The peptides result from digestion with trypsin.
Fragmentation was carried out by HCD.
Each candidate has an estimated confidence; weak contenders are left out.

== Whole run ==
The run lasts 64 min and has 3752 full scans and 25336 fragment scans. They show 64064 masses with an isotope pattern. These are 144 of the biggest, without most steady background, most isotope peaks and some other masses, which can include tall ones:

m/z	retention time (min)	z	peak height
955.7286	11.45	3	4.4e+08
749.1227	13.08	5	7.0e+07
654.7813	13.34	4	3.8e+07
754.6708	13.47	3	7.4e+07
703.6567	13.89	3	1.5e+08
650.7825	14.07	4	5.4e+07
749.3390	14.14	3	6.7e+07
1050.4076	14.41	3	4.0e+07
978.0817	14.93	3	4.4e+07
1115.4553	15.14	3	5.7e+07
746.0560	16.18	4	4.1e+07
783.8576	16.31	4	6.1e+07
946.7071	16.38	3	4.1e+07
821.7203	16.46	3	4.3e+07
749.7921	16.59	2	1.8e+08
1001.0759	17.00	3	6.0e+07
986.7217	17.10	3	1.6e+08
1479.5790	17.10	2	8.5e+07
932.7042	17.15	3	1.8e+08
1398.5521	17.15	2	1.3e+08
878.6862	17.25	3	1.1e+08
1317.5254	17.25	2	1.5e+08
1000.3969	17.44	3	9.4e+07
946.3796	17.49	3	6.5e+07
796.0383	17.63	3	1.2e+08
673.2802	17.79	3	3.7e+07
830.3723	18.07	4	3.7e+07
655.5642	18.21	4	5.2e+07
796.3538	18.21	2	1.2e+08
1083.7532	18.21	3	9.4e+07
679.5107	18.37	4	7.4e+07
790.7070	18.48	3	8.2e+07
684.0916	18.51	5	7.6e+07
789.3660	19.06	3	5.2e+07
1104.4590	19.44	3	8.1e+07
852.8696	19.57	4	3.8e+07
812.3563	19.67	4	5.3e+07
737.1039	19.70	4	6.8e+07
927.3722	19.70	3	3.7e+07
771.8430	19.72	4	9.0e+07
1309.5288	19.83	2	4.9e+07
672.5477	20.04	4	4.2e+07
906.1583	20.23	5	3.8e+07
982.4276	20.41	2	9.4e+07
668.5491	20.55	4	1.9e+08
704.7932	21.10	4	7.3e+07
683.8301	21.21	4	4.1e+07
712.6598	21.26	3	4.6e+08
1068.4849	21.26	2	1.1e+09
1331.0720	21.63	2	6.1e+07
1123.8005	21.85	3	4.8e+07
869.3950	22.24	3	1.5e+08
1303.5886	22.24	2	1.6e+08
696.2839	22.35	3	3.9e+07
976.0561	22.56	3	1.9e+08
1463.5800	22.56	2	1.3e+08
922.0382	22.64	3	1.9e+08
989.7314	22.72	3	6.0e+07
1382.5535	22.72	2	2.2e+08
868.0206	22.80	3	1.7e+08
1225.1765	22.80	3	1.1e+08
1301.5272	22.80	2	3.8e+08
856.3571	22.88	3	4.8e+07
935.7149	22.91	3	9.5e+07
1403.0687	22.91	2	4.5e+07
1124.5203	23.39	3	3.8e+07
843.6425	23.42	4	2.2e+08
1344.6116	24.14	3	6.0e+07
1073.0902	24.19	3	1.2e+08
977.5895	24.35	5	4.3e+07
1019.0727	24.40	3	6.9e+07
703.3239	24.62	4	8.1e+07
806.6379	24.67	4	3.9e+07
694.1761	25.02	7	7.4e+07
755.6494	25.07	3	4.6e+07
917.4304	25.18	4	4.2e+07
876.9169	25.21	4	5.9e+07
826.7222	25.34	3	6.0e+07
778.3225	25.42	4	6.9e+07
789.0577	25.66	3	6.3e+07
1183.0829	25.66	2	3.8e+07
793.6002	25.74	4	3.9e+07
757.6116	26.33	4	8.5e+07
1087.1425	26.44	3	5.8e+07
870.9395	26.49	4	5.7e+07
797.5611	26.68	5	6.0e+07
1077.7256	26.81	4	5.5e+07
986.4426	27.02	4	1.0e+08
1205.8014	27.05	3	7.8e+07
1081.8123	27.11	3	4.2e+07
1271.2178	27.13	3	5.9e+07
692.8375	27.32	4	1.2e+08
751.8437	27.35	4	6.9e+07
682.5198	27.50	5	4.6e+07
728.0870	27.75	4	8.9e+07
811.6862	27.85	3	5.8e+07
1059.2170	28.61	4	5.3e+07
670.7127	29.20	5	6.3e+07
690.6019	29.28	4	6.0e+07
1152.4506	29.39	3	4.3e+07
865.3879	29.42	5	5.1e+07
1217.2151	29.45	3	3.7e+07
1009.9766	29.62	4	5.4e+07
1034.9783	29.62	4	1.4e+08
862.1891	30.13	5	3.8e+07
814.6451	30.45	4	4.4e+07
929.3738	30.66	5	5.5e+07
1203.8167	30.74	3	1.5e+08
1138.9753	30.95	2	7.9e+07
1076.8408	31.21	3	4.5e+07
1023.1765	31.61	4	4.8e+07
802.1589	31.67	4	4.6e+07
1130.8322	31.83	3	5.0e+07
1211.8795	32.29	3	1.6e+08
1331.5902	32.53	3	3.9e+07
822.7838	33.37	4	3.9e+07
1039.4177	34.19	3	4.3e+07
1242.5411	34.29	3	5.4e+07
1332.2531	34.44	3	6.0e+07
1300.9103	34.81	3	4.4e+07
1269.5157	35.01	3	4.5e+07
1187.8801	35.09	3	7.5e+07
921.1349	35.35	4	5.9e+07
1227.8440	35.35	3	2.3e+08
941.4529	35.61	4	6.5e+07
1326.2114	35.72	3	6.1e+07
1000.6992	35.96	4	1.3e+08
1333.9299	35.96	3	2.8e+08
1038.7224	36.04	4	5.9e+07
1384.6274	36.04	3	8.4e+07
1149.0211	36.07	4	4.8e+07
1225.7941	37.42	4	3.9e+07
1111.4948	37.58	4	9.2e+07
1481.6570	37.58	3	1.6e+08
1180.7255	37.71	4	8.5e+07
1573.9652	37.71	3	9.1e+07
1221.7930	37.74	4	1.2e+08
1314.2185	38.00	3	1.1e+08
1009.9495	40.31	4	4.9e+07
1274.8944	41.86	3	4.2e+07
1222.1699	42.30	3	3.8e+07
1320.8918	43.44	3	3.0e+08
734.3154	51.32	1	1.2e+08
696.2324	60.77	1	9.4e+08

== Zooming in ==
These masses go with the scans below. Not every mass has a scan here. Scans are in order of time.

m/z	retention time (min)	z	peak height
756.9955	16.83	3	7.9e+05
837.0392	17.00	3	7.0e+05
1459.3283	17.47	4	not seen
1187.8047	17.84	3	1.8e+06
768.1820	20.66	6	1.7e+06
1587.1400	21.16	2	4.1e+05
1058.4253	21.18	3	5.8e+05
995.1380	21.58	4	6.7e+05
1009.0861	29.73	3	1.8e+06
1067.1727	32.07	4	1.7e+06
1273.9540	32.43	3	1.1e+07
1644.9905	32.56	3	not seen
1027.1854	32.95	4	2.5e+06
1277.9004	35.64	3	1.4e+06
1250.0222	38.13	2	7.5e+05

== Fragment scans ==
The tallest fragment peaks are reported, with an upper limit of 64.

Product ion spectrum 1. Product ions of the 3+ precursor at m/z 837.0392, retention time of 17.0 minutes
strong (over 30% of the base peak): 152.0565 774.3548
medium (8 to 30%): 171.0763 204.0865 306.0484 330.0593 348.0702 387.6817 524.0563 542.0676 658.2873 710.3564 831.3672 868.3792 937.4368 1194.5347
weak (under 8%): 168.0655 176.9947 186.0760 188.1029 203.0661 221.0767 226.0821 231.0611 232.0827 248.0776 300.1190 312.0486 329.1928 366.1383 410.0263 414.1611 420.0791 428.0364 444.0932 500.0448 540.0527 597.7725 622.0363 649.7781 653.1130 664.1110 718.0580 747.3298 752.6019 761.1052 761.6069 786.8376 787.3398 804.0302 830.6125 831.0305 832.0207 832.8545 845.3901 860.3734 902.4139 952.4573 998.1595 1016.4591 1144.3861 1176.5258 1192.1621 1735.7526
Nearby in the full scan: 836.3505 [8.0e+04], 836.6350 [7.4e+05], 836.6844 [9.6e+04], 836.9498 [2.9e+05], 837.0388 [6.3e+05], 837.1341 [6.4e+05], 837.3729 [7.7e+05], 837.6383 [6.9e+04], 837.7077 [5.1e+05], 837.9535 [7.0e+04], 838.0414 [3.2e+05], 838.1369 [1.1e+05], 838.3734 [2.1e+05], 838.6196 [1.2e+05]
Ion assignments: 658.2873 -> y12^2, 1194.5347 -> b11, 597.7725 -> b11^2, 860.3734 -> b16^2, 649.7781 -> y12-NH3^2, 952.4573 -> b9-H2O, 1176.5258 -> b11-H2O, 831.0305 -> p-H2O^3, 831.3672 -> p-NH3^3
First choice: GTPHSHQPQHSDHDASNSGM(+15.99)LPR, 60% or other, 40%

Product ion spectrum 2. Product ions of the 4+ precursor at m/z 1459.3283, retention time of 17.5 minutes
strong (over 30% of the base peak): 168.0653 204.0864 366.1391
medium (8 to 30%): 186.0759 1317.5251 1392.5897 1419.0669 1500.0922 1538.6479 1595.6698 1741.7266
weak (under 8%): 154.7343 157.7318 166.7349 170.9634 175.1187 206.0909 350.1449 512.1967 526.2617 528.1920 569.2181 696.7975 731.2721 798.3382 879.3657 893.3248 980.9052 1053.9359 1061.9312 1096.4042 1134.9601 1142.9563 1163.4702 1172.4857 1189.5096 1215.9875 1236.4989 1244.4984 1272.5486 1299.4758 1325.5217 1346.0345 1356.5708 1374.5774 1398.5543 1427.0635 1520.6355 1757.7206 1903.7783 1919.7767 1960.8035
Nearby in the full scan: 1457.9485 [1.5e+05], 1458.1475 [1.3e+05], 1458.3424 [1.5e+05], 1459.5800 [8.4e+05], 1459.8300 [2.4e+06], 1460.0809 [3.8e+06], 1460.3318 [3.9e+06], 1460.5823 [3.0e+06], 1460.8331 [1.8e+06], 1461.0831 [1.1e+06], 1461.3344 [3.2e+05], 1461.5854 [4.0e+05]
Ion assignments: 175.1187 -> y1 +R, 512.1967 -> y7^2, 569.2181 -> y8^2 +N, 1236.4989 -> y9 +V, 1392.5897 -> y10 +R, 696.7975 -> y10^2, 1520.6355 -> y11 +Q, 1061.9312 -> y16^2, 1346.0345 -> b23^2, 1374.5774 -> y10-H2O, 168.0653 -> ox HexNAc-2H2O, 186.0759 -> ox HexNAc-H2O, 204.0864 -> ox HexNAc, 366.1391 -> ox HexHexNAc, 528.1920 -> ox Hex2HexNAc, 1163.4702 -> Y3^4, 1244.4984 -> Y5^4
First choice: C(+57.02)EGDVNEC(+57.02)LSNPC(+57.02)DPRGTQNC(+57.02)VQRVNDFHC(+57.02)EC(+57.02)R plus an N-glycan near 1752 Da; its composition is open, 90%

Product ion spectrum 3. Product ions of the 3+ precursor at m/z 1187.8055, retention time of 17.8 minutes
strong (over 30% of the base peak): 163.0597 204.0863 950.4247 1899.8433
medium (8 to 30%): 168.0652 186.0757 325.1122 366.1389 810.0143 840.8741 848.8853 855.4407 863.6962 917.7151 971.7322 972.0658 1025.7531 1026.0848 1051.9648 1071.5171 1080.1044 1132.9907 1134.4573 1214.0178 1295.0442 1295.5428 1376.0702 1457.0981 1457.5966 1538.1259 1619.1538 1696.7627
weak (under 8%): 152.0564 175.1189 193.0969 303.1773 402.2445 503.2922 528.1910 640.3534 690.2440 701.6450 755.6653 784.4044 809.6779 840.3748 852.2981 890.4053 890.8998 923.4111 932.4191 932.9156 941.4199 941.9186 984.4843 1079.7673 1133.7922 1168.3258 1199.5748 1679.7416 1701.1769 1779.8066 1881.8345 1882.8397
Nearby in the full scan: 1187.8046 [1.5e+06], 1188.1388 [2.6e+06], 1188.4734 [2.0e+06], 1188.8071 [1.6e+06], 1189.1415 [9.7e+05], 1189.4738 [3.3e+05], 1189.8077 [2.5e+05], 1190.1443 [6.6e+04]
Ion assignments: 175.1189 -> y1 +R, 303.1773 -> y2 +Q, 855.4407 -> y8, 984.4843 -> y9 +E, 1071.5171 -> y10 +S, 1199.5748 -> y11 +Q, 193.0969 -> a2, 168.0652 -> ox HexNAc-2H2O, 186.0757 -> ox HexNAc-H2O, 204.0863 -> ox HexNAc, 366.1389 -> ox HexHexNAc, 528.1910 -> ox Hex2HexNAc, 701.6450 -> Y2^3, 755.6653 -> Y3^3, 809.6779 -> Y4^3, 848.8853 -> Y0^2, 863.6962 -> Y5^3, 950.4247 -> Y1^2, 1051.9648 -> Y2^2, 1132.9907 -> Y3^2, 1214.0178 -> Y4^2, 1295.0442 -> Y5^2, 1696.7627 -> Y0, 1899.8433 -> Y1, 810.0143 -> Y4^3 iso1, 1295.5428 -> Y5^2 iso1
First choice: GYYN(+1864.63)QSEGGSHTIQR, 90%

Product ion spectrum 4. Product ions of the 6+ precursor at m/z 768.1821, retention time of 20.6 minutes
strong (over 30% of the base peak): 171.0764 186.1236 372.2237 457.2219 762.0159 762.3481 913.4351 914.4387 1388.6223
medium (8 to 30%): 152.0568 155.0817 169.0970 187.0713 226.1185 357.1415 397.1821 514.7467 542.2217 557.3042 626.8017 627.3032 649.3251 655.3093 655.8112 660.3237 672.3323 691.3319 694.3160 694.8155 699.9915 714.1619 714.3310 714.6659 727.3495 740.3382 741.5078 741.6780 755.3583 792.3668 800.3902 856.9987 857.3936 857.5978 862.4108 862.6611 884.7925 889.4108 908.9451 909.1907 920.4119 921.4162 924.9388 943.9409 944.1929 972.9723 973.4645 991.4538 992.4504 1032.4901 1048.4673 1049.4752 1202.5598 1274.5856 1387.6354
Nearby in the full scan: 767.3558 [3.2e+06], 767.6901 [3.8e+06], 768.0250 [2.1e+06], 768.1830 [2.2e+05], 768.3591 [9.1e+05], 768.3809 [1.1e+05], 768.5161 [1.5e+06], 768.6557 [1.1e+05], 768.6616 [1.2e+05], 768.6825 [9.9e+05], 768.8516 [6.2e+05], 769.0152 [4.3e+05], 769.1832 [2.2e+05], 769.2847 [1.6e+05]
Ion assignments: -
First choice: no peptide assigned

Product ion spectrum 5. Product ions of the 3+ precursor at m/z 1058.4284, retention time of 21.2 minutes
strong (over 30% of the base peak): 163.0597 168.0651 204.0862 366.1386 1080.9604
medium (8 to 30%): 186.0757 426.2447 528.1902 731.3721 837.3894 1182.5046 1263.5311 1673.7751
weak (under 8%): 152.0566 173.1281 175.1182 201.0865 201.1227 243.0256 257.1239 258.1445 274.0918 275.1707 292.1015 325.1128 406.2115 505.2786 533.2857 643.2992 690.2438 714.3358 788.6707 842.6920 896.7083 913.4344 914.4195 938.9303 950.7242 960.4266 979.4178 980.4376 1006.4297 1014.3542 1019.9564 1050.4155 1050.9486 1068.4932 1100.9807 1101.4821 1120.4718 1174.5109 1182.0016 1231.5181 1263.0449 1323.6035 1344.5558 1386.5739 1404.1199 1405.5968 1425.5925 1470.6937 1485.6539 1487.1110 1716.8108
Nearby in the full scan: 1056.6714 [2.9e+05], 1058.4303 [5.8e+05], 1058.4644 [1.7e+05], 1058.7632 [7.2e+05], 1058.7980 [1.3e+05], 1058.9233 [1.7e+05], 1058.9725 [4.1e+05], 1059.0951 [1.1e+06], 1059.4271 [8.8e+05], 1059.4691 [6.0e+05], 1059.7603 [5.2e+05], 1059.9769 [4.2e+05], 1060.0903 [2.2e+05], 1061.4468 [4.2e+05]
Ion assignments: 175.1182 -> y1 +R, 533.2857 -> y4 +C(+57.02)VV, 1006.4297 -> y8, 168.0651 -> ox HexNAc-2H2O, 186.0757 -> ox HexNAc-H2O, 204.0862 -> ox HexNAc, 366.1386 -> ox HexHexNAc, 528.1902 -> ox Hex2HexNAc, 1182.0016 -> Y2^2, 1263.0449 -> Y3^2, 406.2115 -> int YKN
First choice: NAVNC(+57.02)TYKNEDDC(+57.02)VVR with an N-glycan of about 1216 Da, composition not settled, 90%

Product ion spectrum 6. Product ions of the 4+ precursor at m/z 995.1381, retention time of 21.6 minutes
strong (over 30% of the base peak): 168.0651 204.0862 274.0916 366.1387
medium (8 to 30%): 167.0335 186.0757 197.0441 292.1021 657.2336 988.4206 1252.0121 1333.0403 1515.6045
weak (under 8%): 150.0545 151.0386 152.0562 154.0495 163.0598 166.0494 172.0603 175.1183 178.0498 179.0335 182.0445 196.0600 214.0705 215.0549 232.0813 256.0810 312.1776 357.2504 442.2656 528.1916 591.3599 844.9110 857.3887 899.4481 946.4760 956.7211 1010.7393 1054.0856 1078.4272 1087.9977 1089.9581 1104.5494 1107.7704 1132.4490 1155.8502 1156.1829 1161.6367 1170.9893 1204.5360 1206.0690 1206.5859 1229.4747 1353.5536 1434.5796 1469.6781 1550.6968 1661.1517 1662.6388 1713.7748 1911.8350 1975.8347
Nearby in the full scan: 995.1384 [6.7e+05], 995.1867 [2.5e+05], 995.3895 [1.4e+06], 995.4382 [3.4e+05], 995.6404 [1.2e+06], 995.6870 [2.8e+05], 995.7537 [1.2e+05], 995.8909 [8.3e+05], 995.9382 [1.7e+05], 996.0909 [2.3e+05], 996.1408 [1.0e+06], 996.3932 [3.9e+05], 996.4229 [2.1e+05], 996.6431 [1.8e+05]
Ion assignments: -
First choice: unassigned

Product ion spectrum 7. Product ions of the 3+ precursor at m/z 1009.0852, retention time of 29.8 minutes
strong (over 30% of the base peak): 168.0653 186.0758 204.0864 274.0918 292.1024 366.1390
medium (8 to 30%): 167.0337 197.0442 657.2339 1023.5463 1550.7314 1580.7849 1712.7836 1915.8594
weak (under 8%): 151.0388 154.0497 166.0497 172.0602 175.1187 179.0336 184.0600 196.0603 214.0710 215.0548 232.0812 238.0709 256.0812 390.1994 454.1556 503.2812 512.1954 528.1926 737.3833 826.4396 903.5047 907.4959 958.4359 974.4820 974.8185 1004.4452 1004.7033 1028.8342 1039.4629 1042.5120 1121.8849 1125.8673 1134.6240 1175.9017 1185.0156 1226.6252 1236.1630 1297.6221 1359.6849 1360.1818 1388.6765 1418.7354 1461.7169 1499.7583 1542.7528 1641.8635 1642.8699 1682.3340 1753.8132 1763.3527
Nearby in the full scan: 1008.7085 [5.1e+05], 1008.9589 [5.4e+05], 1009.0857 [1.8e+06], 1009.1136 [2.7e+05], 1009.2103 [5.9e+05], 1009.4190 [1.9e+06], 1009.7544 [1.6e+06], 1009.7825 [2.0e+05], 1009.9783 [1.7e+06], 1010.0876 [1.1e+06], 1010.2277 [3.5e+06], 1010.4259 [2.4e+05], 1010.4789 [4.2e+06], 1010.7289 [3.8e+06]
Ion assignments: -
First choice: unidentified

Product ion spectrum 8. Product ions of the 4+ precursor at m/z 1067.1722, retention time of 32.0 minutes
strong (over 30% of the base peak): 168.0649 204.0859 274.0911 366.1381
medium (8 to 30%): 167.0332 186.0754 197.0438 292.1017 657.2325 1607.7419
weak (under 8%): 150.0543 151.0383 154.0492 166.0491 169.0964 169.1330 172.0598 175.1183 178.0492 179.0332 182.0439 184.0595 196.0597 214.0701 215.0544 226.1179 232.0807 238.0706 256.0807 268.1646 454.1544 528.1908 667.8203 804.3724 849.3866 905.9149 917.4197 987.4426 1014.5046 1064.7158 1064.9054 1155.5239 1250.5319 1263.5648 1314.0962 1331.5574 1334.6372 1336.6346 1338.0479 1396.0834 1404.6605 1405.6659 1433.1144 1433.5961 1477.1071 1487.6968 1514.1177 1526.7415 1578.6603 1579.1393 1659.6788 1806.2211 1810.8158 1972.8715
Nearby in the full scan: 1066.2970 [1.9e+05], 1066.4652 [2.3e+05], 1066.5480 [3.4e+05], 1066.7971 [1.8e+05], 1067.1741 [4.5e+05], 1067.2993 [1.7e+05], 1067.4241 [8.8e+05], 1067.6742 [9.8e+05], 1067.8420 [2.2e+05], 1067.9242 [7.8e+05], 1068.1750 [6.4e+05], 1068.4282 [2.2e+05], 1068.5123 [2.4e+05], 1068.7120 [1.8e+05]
Ion assignments: -
First choice: no confident match

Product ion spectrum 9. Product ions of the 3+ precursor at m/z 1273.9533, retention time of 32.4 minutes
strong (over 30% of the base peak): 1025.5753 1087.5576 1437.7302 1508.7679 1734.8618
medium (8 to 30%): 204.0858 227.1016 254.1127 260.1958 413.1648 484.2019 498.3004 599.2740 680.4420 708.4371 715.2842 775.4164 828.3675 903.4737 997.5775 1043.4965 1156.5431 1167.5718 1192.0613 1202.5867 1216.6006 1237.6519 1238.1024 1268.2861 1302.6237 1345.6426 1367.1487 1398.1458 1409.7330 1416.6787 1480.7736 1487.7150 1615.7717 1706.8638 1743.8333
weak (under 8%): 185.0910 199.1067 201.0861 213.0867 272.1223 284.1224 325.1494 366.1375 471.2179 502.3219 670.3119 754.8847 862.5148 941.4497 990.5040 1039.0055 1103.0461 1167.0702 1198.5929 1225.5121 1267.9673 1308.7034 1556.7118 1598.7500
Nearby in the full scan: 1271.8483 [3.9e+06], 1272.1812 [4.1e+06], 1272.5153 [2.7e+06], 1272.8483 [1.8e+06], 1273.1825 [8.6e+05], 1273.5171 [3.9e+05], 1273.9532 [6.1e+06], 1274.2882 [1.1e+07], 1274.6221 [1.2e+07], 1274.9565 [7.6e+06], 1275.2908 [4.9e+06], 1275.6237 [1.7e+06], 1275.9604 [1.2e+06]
Ion assignments: -
First choice: no reliable match

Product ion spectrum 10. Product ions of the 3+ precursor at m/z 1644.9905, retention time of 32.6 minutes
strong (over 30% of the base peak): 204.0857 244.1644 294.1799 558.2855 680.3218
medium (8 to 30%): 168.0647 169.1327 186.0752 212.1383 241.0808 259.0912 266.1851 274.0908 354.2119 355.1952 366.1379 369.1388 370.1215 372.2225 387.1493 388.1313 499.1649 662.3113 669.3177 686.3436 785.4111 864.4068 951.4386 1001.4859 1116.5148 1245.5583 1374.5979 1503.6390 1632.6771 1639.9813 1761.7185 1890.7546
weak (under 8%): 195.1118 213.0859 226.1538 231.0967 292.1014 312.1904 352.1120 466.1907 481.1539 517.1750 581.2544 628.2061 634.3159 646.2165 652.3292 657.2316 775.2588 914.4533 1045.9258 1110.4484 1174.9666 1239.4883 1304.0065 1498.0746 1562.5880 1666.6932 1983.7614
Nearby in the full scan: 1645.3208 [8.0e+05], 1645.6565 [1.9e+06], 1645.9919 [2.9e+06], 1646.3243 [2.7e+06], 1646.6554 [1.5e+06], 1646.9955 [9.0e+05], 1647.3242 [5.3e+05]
Ion assignments: 669.3177 -> y5, 259.0912 -> b2 +EE, 388.1313 -> b3 +E, 517.1750 -> b4 +E, 646.2165 -> b5 +E, 775.2588 -> b6 +E, 241.0808 -> b2-H2O, 370.1215 -> b3-H2O, 499.1649 -> b4-H2O, 628.2061 -> b5-H2O, 231.0967 -> a2
First choice: EEEEEEEEEEEEEEEEEEEDILS(+79.97)FAGKWMELQNVILS(+79.97)EK, 25% or other, 75%

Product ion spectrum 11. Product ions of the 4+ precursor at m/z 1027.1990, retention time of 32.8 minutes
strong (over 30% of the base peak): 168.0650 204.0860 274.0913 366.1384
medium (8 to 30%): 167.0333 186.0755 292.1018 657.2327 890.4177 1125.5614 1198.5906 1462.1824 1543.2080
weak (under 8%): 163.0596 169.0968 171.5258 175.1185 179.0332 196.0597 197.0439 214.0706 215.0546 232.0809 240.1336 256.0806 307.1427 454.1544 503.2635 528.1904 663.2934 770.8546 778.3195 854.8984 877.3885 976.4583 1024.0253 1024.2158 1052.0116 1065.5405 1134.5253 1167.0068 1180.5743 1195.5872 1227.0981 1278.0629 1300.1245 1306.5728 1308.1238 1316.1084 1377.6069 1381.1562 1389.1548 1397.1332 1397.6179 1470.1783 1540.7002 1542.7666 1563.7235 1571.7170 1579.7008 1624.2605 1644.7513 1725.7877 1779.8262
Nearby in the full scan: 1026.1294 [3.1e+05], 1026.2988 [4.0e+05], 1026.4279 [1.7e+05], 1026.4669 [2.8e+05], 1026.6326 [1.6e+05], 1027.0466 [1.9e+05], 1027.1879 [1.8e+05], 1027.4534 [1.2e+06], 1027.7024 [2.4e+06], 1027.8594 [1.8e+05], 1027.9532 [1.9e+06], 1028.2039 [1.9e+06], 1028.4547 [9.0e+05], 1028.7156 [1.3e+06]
Ion assignments: -
First choice: unassigned

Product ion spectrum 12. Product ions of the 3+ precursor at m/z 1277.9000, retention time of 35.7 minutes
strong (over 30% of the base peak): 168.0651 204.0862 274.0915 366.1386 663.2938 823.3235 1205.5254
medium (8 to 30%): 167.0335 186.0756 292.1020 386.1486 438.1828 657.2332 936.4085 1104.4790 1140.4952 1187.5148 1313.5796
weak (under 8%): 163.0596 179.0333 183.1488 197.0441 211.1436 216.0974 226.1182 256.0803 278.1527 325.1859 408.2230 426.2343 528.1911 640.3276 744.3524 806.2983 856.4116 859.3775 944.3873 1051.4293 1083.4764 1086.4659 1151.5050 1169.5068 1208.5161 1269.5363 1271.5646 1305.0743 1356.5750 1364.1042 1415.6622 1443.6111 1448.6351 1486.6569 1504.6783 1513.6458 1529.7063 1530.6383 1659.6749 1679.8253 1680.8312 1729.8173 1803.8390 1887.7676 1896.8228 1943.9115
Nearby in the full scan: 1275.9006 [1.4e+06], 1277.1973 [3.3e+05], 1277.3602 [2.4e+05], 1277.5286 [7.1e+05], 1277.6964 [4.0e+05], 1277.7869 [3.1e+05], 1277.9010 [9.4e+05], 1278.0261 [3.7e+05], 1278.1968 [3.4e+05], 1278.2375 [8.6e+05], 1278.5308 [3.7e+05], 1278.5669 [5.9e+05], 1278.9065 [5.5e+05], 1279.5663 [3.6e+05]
Ion assignments: 278.1527 -> y2 +MK, 438.1828 -> y3 +C(+57.02), 663.2938 -> y5 +PQ, 823.3235 -> y6 +C(+57.02), 936.4085 -> y7 +I, 1083.4764 -> y8 +F, 1140.4952 -> y9 +G, 1269.5363 -> y10 +E, 1356.5750 -> y11 +S, 1443.6111 -> y12 +S, 1530.6383 -> y13 +S, 1659.6749 -> y14 +E, 1887.7676 -> y16 +NN, 944.3873 -> y16^2, 1051.4293 -> y18^2 +DV, 1208.5161 -> y21^2 +NTV, 1313.5796 -> y23^2 +PI, 1364.1042 -> y24^2 +T, 1486.6569 -> y27^2 +SSA, 744.3524 -> b8, 859.3775 -> b9 +D, 1104.4790 -> b12 +SSA, 1205.5254 -> b13 +T, 1415.6622 -> b15 +PI, 1529.7063 -> b16 +N, 1729.8173 -> b18 +TV, 1943.9115 -> b20 +DV, 806.2983 -> y6-NH3, 1305.0743 -> y23-NH3^2, 226.1182 -> b3-H2O, 1086.4659 -> b12-H2O, 1187.5148 -> b13-H2O, 1271.5646 -> p-H2O^3, 183.1488 -> int PI-CO, 211.1436 -> int PI, 216.0974 -> int SQ, 325.1859 -> int PIN, 386.1486 -> int C(+57.02)PQ, 426.2343 -> int TPIN, 640.3276 -> int PINTVD
First choice: VGSQGSDLDSSATPINTVDVNNESSSEGFIC(+57.02)PQC(+57.02)MK picked at isotope +1, 90%

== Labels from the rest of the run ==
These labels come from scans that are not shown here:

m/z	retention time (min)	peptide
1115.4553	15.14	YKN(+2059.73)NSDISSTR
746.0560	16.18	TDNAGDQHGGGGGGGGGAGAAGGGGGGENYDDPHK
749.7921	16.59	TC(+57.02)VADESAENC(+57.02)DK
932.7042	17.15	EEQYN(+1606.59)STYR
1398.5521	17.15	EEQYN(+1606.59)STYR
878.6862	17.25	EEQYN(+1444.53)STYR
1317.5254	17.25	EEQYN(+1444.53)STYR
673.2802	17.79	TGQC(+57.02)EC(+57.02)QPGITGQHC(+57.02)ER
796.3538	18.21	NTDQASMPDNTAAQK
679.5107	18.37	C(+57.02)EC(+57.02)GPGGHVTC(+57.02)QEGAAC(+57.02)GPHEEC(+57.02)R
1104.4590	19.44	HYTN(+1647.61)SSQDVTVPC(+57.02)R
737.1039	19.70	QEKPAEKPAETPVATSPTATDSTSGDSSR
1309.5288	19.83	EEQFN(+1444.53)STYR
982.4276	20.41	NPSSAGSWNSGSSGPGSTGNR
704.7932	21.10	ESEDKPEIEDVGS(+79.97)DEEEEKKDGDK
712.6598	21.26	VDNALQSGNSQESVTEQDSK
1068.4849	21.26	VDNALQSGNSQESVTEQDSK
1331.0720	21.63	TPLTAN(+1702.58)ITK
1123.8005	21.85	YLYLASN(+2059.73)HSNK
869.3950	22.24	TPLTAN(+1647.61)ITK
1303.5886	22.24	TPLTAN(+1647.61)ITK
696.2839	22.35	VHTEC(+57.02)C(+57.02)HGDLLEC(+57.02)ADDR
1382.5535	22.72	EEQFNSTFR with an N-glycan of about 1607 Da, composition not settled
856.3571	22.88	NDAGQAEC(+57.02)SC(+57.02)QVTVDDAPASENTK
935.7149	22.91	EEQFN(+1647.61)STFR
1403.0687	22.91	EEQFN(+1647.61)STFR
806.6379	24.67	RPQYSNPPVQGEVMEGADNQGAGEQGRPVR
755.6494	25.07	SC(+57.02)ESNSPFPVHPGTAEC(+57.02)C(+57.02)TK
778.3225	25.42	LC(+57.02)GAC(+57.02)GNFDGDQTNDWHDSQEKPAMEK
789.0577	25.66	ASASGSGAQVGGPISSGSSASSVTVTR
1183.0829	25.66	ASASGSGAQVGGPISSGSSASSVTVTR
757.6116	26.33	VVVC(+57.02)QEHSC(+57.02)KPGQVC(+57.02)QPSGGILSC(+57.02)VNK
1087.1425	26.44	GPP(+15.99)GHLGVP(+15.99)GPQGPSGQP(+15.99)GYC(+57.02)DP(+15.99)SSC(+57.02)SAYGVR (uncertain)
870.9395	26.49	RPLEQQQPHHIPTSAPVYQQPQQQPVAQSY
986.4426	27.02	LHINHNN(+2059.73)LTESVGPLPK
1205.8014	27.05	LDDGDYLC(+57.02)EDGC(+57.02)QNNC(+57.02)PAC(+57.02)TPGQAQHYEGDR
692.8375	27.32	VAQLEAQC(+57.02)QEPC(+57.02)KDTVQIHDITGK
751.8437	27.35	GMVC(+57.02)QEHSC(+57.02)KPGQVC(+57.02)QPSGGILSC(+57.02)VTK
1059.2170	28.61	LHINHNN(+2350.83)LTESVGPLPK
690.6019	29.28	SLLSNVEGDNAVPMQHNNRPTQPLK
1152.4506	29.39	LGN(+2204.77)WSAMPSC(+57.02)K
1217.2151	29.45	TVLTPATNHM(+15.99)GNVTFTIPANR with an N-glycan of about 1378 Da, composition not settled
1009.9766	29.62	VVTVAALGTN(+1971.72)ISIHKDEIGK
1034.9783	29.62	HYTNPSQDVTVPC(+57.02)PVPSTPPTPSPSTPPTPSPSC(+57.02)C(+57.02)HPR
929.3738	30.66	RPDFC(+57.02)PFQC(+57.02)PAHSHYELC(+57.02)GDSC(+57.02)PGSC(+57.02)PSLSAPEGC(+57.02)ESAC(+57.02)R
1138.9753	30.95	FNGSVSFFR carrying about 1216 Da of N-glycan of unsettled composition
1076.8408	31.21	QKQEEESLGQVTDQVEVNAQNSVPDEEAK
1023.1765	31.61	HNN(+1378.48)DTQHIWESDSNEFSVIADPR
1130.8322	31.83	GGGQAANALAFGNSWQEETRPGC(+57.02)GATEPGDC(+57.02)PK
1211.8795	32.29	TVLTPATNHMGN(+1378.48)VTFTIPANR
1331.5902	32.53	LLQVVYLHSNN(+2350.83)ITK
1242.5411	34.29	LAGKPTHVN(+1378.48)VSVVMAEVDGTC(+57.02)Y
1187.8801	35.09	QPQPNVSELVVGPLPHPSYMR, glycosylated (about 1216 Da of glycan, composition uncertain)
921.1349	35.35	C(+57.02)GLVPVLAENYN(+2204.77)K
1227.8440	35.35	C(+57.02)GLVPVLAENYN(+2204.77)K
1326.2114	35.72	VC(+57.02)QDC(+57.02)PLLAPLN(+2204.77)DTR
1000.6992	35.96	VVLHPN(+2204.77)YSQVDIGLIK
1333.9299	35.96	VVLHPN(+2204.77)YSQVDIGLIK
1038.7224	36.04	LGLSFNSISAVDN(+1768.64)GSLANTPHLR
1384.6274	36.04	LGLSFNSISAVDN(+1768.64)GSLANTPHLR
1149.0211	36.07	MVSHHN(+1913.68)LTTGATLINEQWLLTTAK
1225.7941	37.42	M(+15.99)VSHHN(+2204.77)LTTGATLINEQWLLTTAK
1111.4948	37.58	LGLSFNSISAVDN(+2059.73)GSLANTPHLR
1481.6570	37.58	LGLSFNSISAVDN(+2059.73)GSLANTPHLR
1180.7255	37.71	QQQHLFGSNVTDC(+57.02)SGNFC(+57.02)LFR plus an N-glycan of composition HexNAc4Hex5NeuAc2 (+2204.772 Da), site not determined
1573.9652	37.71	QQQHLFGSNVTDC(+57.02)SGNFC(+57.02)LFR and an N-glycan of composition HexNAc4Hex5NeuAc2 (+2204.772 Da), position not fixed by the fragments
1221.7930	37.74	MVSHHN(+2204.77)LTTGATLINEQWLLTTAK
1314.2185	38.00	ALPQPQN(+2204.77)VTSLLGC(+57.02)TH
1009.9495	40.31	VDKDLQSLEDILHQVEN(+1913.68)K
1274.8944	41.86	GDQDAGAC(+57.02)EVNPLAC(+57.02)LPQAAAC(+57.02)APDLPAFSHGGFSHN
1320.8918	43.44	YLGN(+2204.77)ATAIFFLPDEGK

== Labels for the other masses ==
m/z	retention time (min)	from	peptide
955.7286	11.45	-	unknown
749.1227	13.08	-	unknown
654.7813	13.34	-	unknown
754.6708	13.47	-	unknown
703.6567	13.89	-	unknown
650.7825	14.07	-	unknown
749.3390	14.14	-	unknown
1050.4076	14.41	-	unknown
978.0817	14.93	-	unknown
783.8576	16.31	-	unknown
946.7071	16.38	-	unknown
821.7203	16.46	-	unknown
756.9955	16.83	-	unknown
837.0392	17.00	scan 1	GTPHSHQPQHSDHDASNSGM(+15.99)LPR (uncertain)
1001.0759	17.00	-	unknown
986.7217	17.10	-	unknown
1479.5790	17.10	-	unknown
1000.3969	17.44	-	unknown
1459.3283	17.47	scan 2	C(+57.02)EGDVNEC(+57.02)LSNPC(+57.02)DPRGTQNC(+57.02)VQRVNDFHC(+57.02)EC(+57.02)R, glycosylated (about 1752 Da of glycan, composition uncertain)
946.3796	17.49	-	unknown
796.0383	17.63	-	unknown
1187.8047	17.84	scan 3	GYYN(+1864.63)QSEGGSHTIQR
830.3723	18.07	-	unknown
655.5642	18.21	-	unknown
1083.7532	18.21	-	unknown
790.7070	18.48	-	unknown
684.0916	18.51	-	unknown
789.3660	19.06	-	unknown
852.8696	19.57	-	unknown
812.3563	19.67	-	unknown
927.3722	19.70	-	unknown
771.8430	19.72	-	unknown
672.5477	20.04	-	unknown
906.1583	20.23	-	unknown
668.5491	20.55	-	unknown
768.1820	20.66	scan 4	unknown
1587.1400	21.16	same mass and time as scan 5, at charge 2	NAVNC(+57.02)TYKNEDDC(+57.02)VVR, glycosylated (about 1216 Da of glycan, composition uncertain)
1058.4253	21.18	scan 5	NAVNC(+57.02)TYKNEDDC(+57.02)VVR with an N-glycan of about 1216 Da, composition not settled
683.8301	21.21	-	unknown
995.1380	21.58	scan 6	unknown
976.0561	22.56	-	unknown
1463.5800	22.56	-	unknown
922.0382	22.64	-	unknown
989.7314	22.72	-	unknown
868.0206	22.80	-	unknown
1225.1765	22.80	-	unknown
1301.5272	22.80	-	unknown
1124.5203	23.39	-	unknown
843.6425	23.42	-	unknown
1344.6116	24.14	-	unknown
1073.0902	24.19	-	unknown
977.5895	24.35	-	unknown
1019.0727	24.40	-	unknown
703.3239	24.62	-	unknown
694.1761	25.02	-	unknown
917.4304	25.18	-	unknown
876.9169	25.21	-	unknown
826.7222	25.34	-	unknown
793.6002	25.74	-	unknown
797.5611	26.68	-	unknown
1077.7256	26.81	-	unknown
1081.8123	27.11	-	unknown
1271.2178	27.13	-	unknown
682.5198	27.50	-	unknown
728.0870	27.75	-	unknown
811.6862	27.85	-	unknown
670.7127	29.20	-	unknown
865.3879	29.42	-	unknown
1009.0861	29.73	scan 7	unknown
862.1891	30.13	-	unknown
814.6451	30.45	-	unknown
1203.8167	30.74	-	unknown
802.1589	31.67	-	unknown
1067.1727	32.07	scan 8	unknown
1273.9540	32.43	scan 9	unknown
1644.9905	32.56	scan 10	EEEEEEEEEEEEEEEEEEEDILS(+79.97)FAGKWMELQNVILS(+79.97)EK (only a guess)
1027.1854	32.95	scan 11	unknown
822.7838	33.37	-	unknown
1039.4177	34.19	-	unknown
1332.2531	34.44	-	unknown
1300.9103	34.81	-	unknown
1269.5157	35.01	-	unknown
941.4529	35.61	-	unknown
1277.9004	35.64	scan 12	VGSQGSDLDSSATPINTVDVNNESSSEGFIC(+57.02)PQC(+57.02)MK picked at isotope +1
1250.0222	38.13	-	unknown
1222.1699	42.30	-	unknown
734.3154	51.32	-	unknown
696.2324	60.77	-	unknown